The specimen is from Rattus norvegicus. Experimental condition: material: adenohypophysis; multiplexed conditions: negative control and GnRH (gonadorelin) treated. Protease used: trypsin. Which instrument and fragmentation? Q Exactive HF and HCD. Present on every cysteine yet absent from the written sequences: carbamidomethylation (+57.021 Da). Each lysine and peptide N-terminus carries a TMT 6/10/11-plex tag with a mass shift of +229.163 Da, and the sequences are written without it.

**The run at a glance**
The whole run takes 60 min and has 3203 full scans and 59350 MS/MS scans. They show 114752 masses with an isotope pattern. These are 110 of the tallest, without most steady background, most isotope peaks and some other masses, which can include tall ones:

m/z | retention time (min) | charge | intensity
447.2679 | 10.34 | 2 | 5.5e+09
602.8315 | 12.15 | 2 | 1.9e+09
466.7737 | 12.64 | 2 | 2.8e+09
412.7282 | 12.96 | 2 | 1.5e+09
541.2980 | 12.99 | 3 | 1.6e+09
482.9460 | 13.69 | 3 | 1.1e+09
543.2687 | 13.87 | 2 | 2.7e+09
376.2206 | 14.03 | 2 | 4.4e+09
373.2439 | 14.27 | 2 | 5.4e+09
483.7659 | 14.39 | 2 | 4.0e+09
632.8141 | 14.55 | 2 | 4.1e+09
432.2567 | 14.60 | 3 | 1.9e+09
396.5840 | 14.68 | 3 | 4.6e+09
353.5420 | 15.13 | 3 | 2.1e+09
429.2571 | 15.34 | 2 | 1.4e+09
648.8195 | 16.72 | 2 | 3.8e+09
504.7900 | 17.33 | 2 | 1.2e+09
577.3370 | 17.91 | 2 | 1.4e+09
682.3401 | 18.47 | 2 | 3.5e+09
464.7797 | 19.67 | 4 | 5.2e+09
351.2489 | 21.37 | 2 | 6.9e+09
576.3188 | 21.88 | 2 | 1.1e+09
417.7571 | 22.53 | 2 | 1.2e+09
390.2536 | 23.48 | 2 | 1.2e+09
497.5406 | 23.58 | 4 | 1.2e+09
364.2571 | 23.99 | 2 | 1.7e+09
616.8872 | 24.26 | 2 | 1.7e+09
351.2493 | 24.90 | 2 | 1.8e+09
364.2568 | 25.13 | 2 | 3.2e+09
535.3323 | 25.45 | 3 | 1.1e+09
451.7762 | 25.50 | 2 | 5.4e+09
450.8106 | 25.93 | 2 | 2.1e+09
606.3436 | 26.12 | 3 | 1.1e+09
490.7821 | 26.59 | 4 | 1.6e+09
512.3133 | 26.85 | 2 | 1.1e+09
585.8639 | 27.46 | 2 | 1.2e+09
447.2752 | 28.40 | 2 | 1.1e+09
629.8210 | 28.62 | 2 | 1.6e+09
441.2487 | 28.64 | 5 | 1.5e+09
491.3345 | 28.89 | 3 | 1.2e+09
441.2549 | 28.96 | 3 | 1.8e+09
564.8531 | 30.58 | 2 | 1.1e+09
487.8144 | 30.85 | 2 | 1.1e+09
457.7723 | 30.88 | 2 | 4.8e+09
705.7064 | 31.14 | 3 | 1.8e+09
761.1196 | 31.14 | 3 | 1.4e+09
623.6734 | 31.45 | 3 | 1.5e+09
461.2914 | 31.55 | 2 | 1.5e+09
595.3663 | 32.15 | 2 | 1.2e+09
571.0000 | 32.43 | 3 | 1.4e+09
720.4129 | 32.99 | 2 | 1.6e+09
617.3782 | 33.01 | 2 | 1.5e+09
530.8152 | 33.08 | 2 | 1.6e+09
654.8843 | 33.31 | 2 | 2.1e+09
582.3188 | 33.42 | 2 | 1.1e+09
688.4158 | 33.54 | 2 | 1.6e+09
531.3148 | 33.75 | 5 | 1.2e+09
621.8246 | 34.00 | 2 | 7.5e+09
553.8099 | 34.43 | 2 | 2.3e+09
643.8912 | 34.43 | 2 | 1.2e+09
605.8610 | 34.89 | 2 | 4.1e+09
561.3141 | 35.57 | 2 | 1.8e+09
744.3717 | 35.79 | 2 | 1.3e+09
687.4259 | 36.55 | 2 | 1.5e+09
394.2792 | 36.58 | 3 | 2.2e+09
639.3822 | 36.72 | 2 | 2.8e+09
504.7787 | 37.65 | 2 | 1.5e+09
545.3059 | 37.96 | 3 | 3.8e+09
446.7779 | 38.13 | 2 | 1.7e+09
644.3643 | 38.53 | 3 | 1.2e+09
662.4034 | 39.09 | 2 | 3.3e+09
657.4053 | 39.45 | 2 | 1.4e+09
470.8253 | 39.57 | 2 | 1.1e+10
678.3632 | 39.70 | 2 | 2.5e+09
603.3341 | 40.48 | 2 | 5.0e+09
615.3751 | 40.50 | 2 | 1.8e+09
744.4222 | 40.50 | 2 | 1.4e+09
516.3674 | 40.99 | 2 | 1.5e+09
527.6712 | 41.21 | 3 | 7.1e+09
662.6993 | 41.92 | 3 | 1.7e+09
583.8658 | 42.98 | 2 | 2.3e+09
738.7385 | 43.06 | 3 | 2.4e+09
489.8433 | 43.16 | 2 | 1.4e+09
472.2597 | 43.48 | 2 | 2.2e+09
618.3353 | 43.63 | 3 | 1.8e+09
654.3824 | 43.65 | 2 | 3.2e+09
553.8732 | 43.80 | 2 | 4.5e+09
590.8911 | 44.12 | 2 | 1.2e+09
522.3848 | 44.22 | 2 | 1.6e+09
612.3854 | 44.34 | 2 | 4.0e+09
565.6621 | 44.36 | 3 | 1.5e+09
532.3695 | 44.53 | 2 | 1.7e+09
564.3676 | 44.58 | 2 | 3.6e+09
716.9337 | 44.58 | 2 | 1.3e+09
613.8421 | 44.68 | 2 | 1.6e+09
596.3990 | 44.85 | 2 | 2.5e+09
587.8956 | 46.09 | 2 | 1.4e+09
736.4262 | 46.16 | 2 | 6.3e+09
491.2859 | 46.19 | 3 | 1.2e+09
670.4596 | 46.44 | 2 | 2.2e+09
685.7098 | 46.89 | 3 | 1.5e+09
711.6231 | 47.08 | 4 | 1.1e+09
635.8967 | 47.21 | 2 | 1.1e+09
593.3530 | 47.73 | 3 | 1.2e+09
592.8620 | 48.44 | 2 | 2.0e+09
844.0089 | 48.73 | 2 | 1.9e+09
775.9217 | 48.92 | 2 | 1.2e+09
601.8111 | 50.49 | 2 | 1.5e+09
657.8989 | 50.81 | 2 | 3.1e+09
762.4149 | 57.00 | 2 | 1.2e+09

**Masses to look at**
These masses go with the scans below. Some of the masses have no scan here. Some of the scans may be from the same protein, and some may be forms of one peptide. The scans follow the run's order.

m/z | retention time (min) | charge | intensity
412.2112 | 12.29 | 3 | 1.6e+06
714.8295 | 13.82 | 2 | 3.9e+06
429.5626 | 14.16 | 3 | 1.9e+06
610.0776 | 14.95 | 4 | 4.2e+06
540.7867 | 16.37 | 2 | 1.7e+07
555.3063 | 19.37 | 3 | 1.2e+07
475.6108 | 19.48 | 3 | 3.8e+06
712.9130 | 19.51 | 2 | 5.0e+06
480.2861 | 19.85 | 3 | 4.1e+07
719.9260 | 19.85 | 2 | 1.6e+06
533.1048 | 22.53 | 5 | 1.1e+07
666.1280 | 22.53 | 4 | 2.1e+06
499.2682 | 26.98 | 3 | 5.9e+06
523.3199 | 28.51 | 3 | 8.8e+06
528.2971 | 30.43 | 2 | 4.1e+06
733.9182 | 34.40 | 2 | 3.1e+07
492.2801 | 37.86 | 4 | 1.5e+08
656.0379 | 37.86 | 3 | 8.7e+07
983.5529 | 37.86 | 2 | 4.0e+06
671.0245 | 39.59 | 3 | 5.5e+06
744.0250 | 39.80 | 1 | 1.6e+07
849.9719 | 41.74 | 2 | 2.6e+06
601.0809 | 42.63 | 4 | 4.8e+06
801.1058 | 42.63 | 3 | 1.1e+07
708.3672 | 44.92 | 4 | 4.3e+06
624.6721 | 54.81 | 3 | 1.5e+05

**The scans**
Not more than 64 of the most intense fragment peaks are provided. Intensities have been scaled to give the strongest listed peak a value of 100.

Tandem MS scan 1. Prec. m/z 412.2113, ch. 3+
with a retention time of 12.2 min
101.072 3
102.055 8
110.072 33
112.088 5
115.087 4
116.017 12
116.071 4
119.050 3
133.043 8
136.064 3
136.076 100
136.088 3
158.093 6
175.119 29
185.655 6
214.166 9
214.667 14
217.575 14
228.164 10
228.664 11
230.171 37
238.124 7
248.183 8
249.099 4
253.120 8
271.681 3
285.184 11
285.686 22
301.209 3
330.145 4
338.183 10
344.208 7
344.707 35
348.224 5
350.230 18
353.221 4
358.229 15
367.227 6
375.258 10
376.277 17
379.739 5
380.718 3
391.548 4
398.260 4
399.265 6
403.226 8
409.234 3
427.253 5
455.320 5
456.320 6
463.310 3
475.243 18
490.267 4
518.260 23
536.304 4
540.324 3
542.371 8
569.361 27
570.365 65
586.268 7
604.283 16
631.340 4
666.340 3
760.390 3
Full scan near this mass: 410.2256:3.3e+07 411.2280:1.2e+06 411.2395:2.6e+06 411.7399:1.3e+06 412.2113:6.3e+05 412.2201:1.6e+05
Proposed peptides:
#1 QCIEHYR	0.99
Assignments:
mz,ion
101.072,immonium Q
102.055,immonium E
110.072,immonium H
112.088,immonium R-17
133.043,immonium C(cam)
136.076,immonium Y
158.093,y1-17
175.119,y1
230.171,cleaved tag
238.124,y3(2+)
338.183,y2
358.229,b1
475.243,y3
490.267,a2
518.260,b2
586.268,y4-18
604.283,y4
631.340,b3
760.390,b4

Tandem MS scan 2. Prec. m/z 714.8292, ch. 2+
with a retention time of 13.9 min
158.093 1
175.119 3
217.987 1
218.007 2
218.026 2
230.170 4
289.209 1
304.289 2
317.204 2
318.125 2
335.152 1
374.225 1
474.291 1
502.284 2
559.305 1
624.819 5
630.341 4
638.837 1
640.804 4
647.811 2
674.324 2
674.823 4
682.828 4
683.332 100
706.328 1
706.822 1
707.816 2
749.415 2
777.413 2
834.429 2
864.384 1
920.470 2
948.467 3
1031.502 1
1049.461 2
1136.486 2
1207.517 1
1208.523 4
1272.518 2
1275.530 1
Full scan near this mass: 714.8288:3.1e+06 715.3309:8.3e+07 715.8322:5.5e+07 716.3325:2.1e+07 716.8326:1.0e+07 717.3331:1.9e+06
Proposed peptides: no reliable match

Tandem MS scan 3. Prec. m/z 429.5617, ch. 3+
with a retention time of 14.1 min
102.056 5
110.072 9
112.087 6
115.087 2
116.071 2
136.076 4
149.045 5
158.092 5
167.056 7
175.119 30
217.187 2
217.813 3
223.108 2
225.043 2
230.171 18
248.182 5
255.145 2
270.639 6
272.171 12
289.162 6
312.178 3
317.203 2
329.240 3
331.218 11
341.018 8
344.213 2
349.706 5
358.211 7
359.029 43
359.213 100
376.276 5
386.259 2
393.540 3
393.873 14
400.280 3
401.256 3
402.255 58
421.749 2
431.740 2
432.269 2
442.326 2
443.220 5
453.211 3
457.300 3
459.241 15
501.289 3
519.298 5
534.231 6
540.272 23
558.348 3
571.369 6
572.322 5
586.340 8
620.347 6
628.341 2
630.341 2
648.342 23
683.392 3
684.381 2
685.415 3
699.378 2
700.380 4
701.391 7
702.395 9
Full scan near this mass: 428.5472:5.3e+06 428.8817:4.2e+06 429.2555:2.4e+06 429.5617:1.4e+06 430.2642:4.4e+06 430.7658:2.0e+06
Proposed peptides:
#1 TTSEVPMHR	0.99
Assignments:
mz,ion
102.056,immonium E
110.072,immonium H
112.087,immonium R-17
158.092,y1-17
175.119,y1
230.171,cleaved tag
270.639,y4(2+)
312.178,y2
331.218,b1
432.269,b2
443.220,y3
501.289,b3-18
519.298,b3
540.272,y4
620.347,a4
648.342,b4

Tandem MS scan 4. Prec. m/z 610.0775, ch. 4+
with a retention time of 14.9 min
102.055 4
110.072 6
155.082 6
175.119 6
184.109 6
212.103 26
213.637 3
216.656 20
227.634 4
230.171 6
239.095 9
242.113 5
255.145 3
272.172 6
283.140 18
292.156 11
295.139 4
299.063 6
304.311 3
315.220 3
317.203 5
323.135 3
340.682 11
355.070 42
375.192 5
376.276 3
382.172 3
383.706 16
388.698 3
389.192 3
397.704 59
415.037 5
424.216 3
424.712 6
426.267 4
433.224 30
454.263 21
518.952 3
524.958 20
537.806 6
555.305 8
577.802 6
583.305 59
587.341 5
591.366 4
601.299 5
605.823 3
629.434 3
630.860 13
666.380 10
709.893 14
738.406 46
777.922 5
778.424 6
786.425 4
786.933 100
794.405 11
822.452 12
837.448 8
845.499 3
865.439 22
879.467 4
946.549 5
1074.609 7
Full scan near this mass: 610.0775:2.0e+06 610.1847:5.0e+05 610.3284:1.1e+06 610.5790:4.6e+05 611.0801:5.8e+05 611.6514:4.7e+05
Proposed peptides:
#1 SHEPNAPGSASVQTSEKPR	0.99
Assignments:
mz,ion
102.055,immonium E
110.072,immonium H
155.082,internal PG
175.119,y1
184.109,internal PN-28
212.103,internal PN
227.634,b2(2+)
230.171,cleaved tag
242.113,internal PGS
255.145,y2-17
272.172,y2
283.140,internal PNA
292.156,b3(2+)
315.220,y3(2+)
317.203,b1
340.682,b4(2+)
388.698,b5-18(2+)
389.192,b5-17(2+)
397.704,b5(2+)
424.216,b6-18(2+)
424.712,b6-17(2+)
426.267,a2
433.224,b6(2+)
454.263,b2
524.958,y13(3+)
537.806,y7(2+)
555.305,a3
583.305,b3
587.341,y8(2+)
605.823,p-17(4+)
629.434,y3
630.860,y9(2+)
666.380,y10(2+)
709.893,y11(2+)
738.406,y12(2+)
777.922,y13-18(2+)
778.424,y13-17(2+)
786.933,y13(2+)
794.405,b5
822.452,y14(2+)
837.448,a6
845.499,y5
865.439,b6
879.467,y15(2+)
946.549,y6
1074.609,y7

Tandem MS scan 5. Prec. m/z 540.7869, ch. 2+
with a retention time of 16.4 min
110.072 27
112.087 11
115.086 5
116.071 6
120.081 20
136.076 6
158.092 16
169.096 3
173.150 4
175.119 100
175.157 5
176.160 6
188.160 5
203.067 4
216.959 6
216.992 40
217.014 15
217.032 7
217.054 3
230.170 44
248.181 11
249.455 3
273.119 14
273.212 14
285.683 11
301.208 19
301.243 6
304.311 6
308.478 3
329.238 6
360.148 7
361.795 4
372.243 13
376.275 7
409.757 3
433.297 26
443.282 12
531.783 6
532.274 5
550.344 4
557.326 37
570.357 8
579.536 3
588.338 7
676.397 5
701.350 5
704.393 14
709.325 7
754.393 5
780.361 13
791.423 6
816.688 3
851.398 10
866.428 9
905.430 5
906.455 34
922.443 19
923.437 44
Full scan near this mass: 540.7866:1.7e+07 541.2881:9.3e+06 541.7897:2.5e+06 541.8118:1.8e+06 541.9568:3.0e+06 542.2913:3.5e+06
Proposed peptides:
#1 AAANFSDR	0.99
Assignments:
mz,ion
112.087,immonium R-17
120.081,immonium F
158.092,y1-17
175.119,y1
203.067,internal SD
230.170,cleaved tag
273.119,y2-17
273.212,a1
301.208,b1
360.148,y3-17
372.243,b2
443.282,b3
531.783,p-18(2+)
532.274,p-17(2+)
557.326,b4
676.397,a5
704.393,b5
709.325,y6
780.361,y7
791.423,b6
906.455,b7

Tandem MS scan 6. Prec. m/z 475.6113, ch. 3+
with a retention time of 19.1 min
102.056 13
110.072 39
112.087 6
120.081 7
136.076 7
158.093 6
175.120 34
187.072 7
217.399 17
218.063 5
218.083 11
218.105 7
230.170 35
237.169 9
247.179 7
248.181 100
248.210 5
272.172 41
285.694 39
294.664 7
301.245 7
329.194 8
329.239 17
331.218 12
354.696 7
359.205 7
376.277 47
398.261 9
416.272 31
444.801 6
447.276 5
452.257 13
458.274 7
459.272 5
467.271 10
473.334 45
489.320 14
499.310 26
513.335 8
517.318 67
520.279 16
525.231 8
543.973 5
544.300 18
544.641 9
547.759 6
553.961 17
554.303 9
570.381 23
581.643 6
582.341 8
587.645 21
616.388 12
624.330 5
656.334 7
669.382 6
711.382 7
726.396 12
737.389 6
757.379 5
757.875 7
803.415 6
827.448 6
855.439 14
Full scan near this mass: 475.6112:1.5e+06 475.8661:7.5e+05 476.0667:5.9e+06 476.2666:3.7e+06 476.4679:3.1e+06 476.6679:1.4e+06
Proposed peptides:
#1 TPPGSGEPPK	0.99
Assignments:
mz,ion
102.056,immonium E
230.170,cleaved tag
237.169,y2(2+)
285.694,y3(2+)
331.218,b1
376.277,y1
473.334,y2
525.231,internal PPGSGE
570.381,y3
582.341,b4
669.382,b5
726.396,b6
827.448,a7
855.439,b7

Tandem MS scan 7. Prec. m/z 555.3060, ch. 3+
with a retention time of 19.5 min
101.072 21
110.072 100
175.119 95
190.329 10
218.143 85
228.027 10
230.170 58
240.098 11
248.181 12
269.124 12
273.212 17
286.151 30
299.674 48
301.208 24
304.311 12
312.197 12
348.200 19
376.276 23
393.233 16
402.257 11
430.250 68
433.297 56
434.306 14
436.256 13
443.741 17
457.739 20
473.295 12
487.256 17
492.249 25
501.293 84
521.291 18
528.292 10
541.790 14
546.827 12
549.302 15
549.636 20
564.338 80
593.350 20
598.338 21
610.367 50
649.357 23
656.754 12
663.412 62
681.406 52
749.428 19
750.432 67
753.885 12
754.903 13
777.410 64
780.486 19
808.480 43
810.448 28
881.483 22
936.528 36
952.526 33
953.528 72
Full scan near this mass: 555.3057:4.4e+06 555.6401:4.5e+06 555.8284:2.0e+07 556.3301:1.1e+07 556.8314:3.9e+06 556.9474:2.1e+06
Proposed peptides:
#1 YQQQHSVMGK	0.99
Assignments:
mz,ion
101.072,immonium Q
110.072,immonium H
230.170,cleaved tag
376.276,y1
393.233,b1
433.297,y2
457.739,b5(2+)
492.249,b6-18(2+)
521.291,b2
549.302,p-18(3+)
549.636,p-17(3+)
564.338,y3
649.357,b3
663.412,y4
750.432,y5
777.410,b4
Probably mixed in: AEAPPLQR, charge 2, m/z 555.83; its peaks: y1 175.119, b2 430.250, b4 598.338, y5 610.367, y6 681.406, b6 808.480, y7 810.448

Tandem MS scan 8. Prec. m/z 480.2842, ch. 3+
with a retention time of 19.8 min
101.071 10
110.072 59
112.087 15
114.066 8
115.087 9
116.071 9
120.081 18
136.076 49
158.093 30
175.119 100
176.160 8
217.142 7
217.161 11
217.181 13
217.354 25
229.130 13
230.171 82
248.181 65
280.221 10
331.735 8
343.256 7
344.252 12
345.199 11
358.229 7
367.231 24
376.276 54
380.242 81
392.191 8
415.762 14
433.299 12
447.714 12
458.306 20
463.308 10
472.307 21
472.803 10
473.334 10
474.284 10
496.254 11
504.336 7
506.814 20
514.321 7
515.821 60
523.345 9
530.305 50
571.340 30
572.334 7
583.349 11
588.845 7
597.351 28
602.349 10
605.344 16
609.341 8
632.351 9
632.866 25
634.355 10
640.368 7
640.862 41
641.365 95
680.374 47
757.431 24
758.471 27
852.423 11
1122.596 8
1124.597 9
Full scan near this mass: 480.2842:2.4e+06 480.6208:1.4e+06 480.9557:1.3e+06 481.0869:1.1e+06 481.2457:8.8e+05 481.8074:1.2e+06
Proposed peptides:
#1 KGDAISYAR	0.90
Assignments:
mz,ion
112.087,immonium R-17
136.076,immonium Y
158.093,y1-17
175.119,y1
229.130,y2-17
230.171,cleaved tag
380.242,b3(2+)
392.191,y3-17
415.762,b4(2+)
472.307,b5(2+)
474.284,p-18(3+)
496.254,y4
506.814,b6-18(2+)
515.821,b6(2+)
588.845,b7-17(2+)
597.351,b7(2+)
609.341,y5
632.866,b8(2+)
680.374,y6
852.423,y8

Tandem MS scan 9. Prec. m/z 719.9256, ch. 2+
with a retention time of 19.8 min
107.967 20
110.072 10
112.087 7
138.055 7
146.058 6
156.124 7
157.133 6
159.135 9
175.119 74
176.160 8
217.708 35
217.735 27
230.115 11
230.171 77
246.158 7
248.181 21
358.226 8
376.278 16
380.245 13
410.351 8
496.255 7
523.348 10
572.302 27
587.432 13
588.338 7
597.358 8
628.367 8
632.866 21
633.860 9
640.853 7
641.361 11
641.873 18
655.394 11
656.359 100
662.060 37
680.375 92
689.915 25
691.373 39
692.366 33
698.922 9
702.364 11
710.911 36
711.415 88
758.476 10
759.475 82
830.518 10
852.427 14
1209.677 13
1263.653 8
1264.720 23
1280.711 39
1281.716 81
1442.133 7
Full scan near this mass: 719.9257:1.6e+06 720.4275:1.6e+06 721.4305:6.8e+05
The same neutral mass as scan 8, at another charge and at about the same time. Shared peaks include that scan's b7(2+), b8(2+), y1, y4, y6 and y8.
Proposed peptides:
#1 KGDAISYAR	0.98
Assignments:
mz,ion
112.087,immonium R-17
175.119,y1
230.171,cleaved tag
246.158,y2
496.255,y4
587.432,b1
597.358,b7(2+)
632.866,b8(2+)
680.375,y6
711.415,p-17(2+)
759.475,b3
830.518,b4
852.427,y8
1264.720,b8

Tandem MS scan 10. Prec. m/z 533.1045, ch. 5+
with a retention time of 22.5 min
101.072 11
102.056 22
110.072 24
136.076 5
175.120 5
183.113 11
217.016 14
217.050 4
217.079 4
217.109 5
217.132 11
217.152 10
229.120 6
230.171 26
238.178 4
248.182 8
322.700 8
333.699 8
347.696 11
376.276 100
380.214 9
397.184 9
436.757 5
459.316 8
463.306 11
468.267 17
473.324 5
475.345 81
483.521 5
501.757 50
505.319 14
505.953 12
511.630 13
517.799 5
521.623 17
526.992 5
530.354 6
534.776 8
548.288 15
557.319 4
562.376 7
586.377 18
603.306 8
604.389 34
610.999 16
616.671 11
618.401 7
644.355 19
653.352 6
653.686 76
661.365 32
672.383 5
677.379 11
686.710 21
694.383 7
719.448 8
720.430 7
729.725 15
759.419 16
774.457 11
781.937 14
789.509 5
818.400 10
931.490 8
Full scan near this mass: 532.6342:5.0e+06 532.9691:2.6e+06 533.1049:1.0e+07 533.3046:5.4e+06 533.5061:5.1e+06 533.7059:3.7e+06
Proposed peptides:
#1 CGSLGNIHHKPGGGQVEVK	0.99
Assignments:
mz,ion
101.072,immonium Q
102.056,immonium E
110.072,immonium H
229.120,internal VE
230.171,cleaved tag
238.178,y2(2+)
376.276,y1
397.184,internal PGGGQ
475.345,y2
521.623,b10(3+)
534.776,b8(2+)
586.377,y3-18
603.306,b9(2+)
604.389,y3
610.999,b14(3+)
653.686,b15(3+)
672.383,y15(3+)
686.710,b16(3+)
720.430,y10-17(2+)
729.725,b17(3+)
781.937,b10(2+)
818.400,b6
931.490,b7

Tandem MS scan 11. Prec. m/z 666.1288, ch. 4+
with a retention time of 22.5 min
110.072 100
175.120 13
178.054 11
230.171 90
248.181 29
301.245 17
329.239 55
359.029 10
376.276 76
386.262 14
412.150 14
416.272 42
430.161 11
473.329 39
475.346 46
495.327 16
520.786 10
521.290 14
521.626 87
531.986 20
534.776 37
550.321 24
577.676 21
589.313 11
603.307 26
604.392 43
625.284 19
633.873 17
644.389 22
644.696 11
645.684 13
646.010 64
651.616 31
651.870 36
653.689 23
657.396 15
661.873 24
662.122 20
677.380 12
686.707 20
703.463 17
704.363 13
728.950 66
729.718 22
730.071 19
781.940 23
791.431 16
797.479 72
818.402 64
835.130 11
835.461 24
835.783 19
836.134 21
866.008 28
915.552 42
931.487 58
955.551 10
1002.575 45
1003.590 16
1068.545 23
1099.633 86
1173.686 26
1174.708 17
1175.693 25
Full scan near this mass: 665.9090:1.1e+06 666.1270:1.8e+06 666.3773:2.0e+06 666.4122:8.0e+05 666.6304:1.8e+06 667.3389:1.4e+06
Same neutral mass as scan 10, at another charge and at about the same time. Recurring here: that scan's b10(2+), b10(3+), b15(3+), b16(3+), b17(3+), y1, y2 and y3.
Proposed peptides:
#1 CGSLGNIHHKPGGGQVEVK	0.99
Assignments:
mz,ion
110.072,immonium H
230.171,cleaved tag
376.276,y1
475.346,y2
495.327,internal HK
521.626,b10(3+)
531.986,y11(3+)
534.776,b8(2+)
550.321,y9(2+)
577.676,y12(3+)
603.307,b9(2+)
604.392,y3
653.689,b15(3+)
661.873,p-17(4+)
662.122,p-17(4+) M+1
686.707,b16(3+)
703.463,y4
704.363,b5
728.950,y10(2+)
729.718,b17(3+)
781.940,b10(2+)
797.479,y11(2+)
818.402,b6
866.008,y12(2+)
931.487,b7
1002.575,y8
1068.545,b8
1099.633,y9

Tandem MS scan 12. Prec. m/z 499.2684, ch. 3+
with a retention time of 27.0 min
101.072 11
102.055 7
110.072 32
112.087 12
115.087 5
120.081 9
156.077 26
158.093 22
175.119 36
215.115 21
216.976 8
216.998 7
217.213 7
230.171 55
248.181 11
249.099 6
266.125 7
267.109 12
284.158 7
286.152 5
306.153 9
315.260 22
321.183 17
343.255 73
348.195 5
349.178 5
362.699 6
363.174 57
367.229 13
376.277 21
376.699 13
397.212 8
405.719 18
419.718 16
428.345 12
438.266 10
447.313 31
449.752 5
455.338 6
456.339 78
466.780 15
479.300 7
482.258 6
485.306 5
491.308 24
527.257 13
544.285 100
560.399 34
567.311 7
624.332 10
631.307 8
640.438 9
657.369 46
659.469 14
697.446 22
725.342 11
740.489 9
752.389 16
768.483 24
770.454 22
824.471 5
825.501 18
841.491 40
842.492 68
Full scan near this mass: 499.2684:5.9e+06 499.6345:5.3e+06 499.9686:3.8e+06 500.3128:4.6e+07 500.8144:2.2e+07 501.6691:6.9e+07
Proposed peptides:
#1 HAEGQLSFIQH	0.99
Assignments:
mz,ion
101.072,immonium Q
102.055,immonium E
110.072,immonium H
120.081,immonium F
156.077,y1
230.171,cleaved tag
266.125,y2-18
267.109,y2-17
284.158,b3(2+)
348.195,internal LSF
367.229,b1
376.699,b5(2+)
438.266,b2
527.257,y4-17
544.285,y4
567.311,b3
624.332,b4
752.389,b5

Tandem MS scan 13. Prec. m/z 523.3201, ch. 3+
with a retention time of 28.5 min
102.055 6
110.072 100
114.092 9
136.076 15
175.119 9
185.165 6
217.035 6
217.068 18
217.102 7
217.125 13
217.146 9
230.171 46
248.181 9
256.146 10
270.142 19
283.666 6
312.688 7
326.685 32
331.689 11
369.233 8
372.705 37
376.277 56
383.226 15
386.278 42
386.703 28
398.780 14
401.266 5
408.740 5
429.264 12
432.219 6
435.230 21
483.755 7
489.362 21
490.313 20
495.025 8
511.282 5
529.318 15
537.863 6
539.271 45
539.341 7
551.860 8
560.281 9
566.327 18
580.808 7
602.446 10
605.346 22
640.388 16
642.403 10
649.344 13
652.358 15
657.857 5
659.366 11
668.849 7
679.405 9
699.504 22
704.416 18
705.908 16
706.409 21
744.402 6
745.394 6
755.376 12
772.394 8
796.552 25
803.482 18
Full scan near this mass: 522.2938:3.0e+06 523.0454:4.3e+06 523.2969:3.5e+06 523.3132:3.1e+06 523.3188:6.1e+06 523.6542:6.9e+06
Proposed peptides:
#1 RPCEPPLIK	0.99
Assignments:
mz,ion
102.055,immonium E
230.171,cleaved tag
376.277,y1
386.703,b4(2+)
398.780,y5(2+)
435.230,b5(2+)
483.755,b6(2+)
489.362,y2
602.446,y3
699.504,y4
744.402,a4
755.376,b4-17
772.394,b4
796.552,y5
Probably mixed in: IGELHACIEAAHQEQR, charge 4, m/z 523.52; its peaks: y1 175.119, y3 432.219, b3 529.318, y4 560.281, b4 642.403

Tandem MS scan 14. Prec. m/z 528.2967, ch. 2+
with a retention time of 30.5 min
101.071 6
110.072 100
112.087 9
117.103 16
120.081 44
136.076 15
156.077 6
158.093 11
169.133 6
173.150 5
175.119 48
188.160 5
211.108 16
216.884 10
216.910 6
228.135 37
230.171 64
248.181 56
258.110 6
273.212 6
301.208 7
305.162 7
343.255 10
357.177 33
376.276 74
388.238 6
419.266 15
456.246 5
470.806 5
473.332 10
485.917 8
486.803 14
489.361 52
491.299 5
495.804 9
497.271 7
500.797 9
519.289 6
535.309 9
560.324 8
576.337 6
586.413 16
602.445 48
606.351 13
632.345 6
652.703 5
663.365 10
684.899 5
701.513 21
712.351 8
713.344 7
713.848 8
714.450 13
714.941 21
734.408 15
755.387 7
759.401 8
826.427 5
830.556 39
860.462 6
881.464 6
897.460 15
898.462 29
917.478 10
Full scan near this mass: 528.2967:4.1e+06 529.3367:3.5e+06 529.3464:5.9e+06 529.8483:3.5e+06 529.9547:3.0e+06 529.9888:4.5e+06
Proposed peptides:
#1 AFQSAFR	0.90
Assignments:
mz,ion
101.071,immonium Q
112.087,immonium R-17
120.081,immonium F
158.093,y1-17
175.119,y1
230.171,cleaved tag
273.212,a1
301.208,b1
305.162,y2-17
519.289,p-18(2+)
576.337,b3
663.365,b4
734.408,b5
755.387,y6
881.464,b6

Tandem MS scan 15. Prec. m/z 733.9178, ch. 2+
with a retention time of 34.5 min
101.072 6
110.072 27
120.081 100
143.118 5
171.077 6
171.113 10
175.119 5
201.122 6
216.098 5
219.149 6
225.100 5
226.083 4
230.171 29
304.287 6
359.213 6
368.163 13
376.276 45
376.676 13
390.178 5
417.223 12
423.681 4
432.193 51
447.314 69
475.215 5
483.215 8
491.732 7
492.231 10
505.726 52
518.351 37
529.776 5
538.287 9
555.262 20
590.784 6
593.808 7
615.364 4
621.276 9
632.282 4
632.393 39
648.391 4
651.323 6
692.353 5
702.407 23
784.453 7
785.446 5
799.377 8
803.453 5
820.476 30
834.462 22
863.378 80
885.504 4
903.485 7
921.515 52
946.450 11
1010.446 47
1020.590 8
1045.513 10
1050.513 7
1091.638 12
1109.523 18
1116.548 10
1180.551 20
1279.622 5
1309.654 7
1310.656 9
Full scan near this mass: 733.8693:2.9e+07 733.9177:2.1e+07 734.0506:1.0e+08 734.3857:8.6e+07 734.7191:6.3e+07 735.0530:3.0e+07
Proposed peptides: not identified

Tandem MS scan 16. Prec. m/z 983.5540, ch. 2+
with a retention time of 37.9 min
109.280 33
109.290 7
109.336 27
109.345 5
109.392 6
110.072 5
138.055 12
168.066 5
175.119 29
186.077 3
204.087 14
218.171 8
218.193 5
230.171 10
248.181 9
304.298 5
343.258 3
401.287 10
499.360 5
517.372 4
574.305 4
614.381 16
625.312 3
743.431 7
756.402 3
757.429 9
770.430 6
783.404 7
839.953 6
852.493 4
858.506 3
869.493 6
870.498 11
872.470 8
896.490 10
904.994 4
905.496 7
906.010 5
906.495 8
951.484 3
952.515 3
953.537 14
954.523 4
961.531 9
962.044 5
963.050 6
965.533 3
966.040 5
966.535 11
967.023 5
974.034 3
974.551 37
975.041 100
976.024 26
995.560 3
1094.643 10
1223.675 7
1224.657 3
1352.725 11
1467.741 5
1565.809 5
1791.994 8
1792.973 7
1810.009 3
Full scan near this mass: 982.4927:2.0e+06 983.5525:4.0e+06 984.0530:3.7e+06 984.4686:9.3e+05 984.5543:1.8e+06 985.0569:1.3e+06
Proposed peptides:
#1 LRDEEVHTGLGELLR	0.99
Assignments:
mz,ion
110.072,immonium H
175.119,y1
230.171,cleaved tag
343.258,b1
401.287,y3
499.360,b2
614.381,b3
625.312,b9-17(2+)
743.431,b4
783.404,b12(2+)
839.953,b13(2+)
858.506,y8
872.470,b5
896.490,b14(2+)
953.537,b6-18
954.523,b6-17
974.551,p-18(2+)
975.041,p-17(2+)
995.560,y9
1094.643,y10
1223.675,y11
1352.725,y12
1467.741,y13
1565.809,b12
1791.994,b14

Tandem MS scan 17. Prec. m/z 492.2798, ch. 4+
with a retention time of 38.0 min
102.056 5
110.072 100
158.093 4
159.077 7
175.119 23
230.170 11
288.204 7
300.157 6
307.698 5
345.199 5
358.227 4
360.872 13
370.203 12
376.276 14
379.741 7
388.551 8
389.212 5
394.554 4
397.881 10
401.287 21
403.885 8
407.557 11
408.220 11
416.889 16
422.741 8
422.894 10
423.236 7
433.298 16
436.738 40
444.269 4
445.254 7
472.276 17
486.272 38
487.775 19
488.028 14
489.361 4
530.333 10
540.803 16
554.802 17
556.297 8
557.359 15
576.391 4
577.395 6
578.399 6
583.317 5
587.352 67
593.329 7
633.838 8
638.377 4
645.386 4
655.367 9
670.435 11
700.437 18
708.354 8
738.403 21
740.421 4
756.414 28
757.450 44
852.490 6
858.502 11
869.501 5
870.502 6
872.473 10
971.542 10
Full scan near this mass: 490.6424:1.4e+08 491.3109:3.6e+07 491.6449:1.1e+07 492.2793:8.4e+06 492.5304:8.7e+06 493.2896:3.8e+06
Same neutral mass as scan 16, in a different charge state and at about the same time. Recurring here: that scan's b5, y1, y3 and y8.
Proposed peptides:
#1 LRDEEVHTGLGELLR	0.99
Assignments:
mz,ion
102.056,immonium E
110.072,immonium H
158.093,y1-17
159.077,internal TG
175.119,y1
230.170,cleaved tag
288.204,y2
300.157,internal LGE
307.698,b3(2+)
370.203,b7(3+)
401.287,y3
403.885,b8(3+)
422.894,b9(3+)
436.738,b5(2+)
486.272,b6(2+)
487.775,p-18(4+)
488.028,p-17(4+)
530.333,y4
554.802,b7(2+)
587.352,y5
633.838,b9(2+)
700.437,y6
740.421,y7-17
757.450,y7
858.502,y8
872.473,b5
971.542,b6

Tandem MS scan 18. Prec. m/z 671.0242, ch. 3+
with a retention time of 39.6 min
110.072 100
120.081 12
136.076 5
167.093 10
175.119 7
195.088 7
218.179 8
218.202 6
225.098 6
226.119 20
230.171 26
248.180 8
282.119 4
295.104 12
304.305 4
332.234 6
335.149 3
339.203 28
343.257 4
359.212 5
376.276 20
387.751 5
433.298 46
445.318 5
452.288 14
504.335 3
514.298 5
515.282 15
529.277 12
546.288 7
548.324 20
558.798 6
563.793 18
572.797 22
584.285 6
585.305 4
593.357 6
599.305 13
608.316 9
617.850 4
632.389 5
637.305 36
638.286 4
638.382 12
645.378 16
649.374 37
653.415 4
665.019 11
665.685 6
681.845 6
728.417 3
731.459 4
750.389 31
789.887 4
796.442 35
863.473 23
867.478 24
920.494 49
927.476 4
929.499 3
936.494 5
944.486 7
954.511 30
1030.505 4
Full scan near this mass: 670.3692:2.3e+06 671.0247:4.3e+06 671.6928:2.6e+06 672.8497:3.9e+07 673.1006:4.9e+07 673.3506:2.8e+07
Proposed peptides:
#1 EYDIIGHSAFTN[+0.9840]GK	0.99
Assignments:
mz,ion
110.072,immonium H
120.081,immonium F
136.076,immonium Y
167.093,internal GH-28
195.088,internal GH
225.098,internal HS
230.171,cleaved tag
282.119,internal GHS
359.212,b1
376.276,y1
433.298,y2
529.277,b7(2+)
546.288,y8(2+)
548.324,y3
563.793,b8-18(2+)
572.797,b8(2+)
599.305,b9-18(2+)
608.316,b9(2+)
637.305,b3
649.374,y4
665.019,p-18(3+)
681.845,b10(2+)
750.389,b4
789.887,b12(2+)
796.442,y5
863.473,b5
867.478,y6
920.494,b6
936.494,y7-18
954.511,y7

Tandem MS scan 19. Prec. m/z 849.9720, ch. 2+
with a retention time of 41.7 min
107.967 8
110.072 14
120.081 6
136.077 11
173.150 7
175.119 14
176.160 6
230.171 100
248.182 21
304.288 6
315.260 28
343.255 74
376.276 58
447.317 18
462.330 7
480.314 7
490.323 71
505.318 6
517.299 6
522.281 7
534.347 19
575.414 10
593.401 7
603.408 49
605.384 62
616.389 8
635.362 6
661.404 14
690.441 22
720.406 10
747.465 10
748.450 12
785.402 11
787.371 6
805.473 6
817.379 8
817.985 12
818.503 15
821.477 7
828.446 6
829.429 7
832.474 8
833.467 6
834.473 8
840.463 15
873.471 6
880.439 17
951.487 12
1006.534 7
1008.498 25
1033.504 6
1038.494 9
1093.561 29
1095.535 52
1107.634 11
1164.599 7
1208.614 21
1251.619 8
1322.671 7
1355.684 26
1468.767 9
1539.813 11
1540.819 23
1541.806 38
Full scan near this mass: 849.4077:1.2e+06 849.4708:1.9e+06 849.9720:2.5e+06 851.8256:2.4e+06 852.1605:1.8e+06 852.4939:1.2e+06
Proposed peptides:
#1 LFISGACDASAK at M+1	0.99
Assignments:
mz,ion
120.081,immonium F
230.171,cleaved tag
315.260,a1
343.255,b1
376.276,y1
447.317,y2
462.330,a2
490.323,b2
534.347,y3
575.414,a3
603.408,b3
605.384,y4
690.441,b4
720.406,y5
747.465,b5
818.503,b6
840.463,p-18(2+)
880.439,y6
951.487,y7
1008.498,y8
1093.561,b8
1095.535,y9
1164.599,b9
1208.614,y10
1251.619,b10
1322.671,b11
1355.684,y11

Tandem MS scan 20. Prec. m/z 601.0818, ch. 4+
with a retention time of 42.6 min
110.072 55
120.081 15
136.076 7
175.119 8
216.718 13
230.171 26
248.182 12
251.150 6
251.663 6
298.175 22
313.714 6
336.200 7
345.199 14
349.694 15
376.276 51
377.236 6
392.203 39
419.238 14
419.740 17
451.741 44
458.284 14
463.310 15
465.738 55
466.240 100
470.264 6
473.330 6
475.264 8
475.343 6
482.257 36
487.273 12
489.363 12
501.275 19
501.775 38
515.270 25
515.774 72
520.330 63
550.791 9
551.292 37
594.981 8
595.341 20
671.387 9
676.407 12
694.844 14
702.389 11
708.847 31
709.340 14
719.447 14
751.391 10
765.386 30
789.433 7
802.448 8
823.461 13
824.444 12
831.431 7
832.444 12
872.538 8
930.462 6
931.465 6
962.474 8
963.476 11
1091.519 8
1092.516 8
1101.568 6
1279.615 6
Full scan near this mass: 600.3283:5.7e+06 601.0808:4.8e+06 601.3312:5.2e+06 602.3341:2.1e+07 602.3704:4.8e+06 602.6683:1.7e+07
Proposed peptides:
#1 EQLAQAM[+15.9949]FDHIPVGVGSK	0.99
Assignments:
mz,ion
110.072,immonium H
120.081,immonium F
230.171,cleaved tag
251.663,y3-18(2+)
376.276,y1
463.310,y2
487.273,b2
520.330,y3
671.387,b4
676.407,y5
708.847,b10(2+)
765.386,b11(2+)
872.538,y7
1279.615,b9

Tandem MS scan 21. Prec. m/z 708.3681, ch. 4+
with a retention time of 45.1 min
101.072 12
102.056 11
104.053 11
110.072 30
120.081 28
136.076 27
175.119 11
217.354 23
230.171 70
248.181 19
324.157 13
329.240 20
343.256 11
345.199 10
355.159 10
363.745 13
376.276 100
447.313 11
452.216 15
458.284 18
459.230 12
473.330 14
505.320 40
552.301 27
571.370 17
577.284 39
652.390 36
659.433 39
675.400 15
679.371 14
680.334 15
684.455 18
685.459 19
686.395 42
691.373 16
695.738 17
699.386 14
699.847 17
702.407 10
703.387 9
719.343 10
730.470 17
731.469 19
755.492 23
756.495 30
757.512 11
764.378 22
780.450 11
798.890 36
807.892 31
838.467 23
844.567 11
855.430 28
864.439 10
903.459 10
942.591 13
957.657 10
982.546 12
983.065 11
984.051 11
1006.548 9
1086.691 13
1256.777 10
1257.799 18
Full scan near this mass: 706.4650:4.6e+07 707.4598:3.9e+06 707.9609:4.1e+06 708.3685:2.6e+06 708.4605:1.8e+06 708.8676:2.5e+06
Proposed peptides:
#1 YPEWLQSHQESIPPEQFEK	0.99
Assignments:
mz,ion
101.072,immonium Q
102.056,immonium E
110.072,immonium H
120.081,immonium F
136.076,immonium Y
230.171,cleaved tag
324.157,internal PPE
376.276,y1
452.216,internal PPEQ
505.320,y2
552.301,y7(2+)
652.390,y3
764.378,b10(2+)
780.450,y4
798.890,b11-18(2+)
807.892,b11(2+)
855.430,b12-18(2+)
864.439,b12(2+)
1006.548,y6

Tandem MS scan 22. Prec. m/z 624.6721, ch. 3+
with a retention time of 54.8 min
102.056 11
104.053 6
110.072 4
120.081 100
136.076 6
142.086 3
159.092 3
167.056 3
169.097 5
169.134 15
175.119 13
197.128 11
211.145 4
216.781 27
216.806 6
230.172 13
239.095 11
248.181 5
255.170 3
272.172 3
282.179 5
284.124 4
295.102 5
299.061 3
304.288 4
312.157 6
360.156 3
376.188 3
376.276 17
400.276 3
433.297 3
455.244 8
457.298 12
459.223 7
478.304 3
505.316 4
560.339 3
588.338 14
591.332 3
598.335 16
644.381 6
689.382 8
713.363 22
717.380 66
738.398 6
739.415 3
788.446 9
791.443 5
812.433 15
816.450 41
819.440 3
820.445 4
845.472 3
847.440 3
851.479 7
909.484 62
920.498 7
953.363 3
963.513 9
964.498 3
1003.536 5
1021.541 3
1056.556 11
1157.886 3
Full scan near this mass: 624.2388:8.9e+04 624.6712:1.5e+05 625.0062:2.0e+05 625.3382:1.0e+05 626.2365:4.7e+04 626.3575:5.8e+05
Proposed peptides:
#1 GLGMEVFPVDFIYR	0.99
Assignments:
mz,ion
102.056,immonium E
104.053,immonium M
120.081,immonium F
136.076,immonium Y
169.134,internal PV-28
175.119,y1
197.128,internal PV
230.172,cleaved tag
312.157,internal PVD
376.188,internal EVF
400.276,b2
455.244,y7(2+)
457.298,b3
459.223,internal FPVD
560.339,a4
588.338,b4
598.335,y4
689.382,a5
713.363,y5
717.380,b5
812.433,y6
816.450,b6
909.484,y7
963.513,b7
1056.556,y8

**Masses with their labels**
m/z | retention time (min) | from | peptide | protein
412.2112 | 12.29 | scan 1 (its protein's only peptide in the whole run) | QCIEHYR | Kdm5c (rests on one peptide)
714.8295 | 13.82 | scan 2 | unassigned | -
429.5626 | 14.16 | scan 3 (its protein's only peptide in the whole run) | TTSEVPMHR | Pja1 (rests on one peptide)
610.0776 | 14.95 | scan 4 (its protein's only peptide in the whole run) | SHEPNAPGSASVQTSEKPR | Mideas (rests on one peptide)
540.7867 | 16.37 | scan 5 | AAANFSDR | Cnot1
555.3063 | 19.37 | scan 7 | YQQQHSVMGK | Pex19
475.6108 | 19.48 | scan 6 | TPPGSGEPPK | Mapt
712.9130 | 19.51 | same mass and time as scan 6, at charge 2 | TPPGSGEPPK | Mapt
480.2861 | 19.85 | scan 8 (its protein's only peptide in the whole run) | KGDAISYAR | Cacfd1 (rests on one peptide)
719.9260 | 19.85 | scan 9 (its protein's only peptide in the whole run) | KGDAISYAR | Cacfd1 (rests on one peptide)
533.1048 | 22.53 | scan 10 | CGSLGNIHHKPGGGQVEVK | Mapt
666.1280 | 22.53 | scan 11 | CGSLGNIHHKPGGGQVEVK | Mapt
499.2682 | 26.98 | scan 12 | HAEGQLSFIQH | Cnot1
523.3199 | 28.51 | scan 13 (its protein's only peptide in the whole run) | RPCEPPLIK | Cyp7b1 (rests on one peptide)
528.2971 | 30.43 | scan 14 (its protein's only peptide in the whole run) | AFQSAFR | Ncapd2 (rests on one peptide)
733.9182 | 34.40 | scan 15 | unassigned | -
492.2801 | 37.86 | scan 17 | LRDEEVHTGLGELLR | a variant or close relative of Serpinh1
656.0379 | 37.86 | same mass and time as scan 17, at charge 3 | LRDEEVHTGLGELLR | a variant or close relative of Serpinh1
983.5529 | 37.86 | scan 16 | LRDEEVHTGLGELLR | a variant or close relative of Serpinh1
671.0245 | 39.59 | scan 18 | EYDIIGHSAFTN[+0.9840]GK | Dnajb9
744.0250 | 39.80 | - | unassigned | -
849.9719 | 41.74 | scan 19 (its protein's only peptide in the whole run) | LFISGACDASAK at M+1 | Gnb3 (rests on one peptide)
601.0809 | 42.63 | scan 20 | EQLAQAM[+15.9949]FDHIPVGVGSK | Rtcb
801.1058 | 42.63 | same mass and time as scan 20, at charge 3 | EQLAQAM[+15.9949]FDHIPVGVGSK | Rtcb
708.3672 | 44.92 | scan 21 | YPEWLQSHQESIPPEQFEK | Pex19
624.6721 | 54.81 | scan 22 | GLGMEVFPVDFIYR | Cnot1

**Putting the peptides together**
- Scans 5, 12 and 22: 3 peptides of CCR4-NOT transcription complex, subunit 1 (Cnot1, G3V7M0). These scans cover residues 384-397, 401-411 and 1182-1189 of its 2376 residues.
- Scans 6, 10 and 11: 2 peptides of Microtubule-associated protein tau (Mapt, P19332). These scans cover residues 492-501 and 633-651 of its 752 residues.
- Scans 7 and 21: 2 peptides of Peroxisomal biogenesis factor 19 (Pex19, Q9QYU1). These scans cover residues 199-227 of its 299 residues.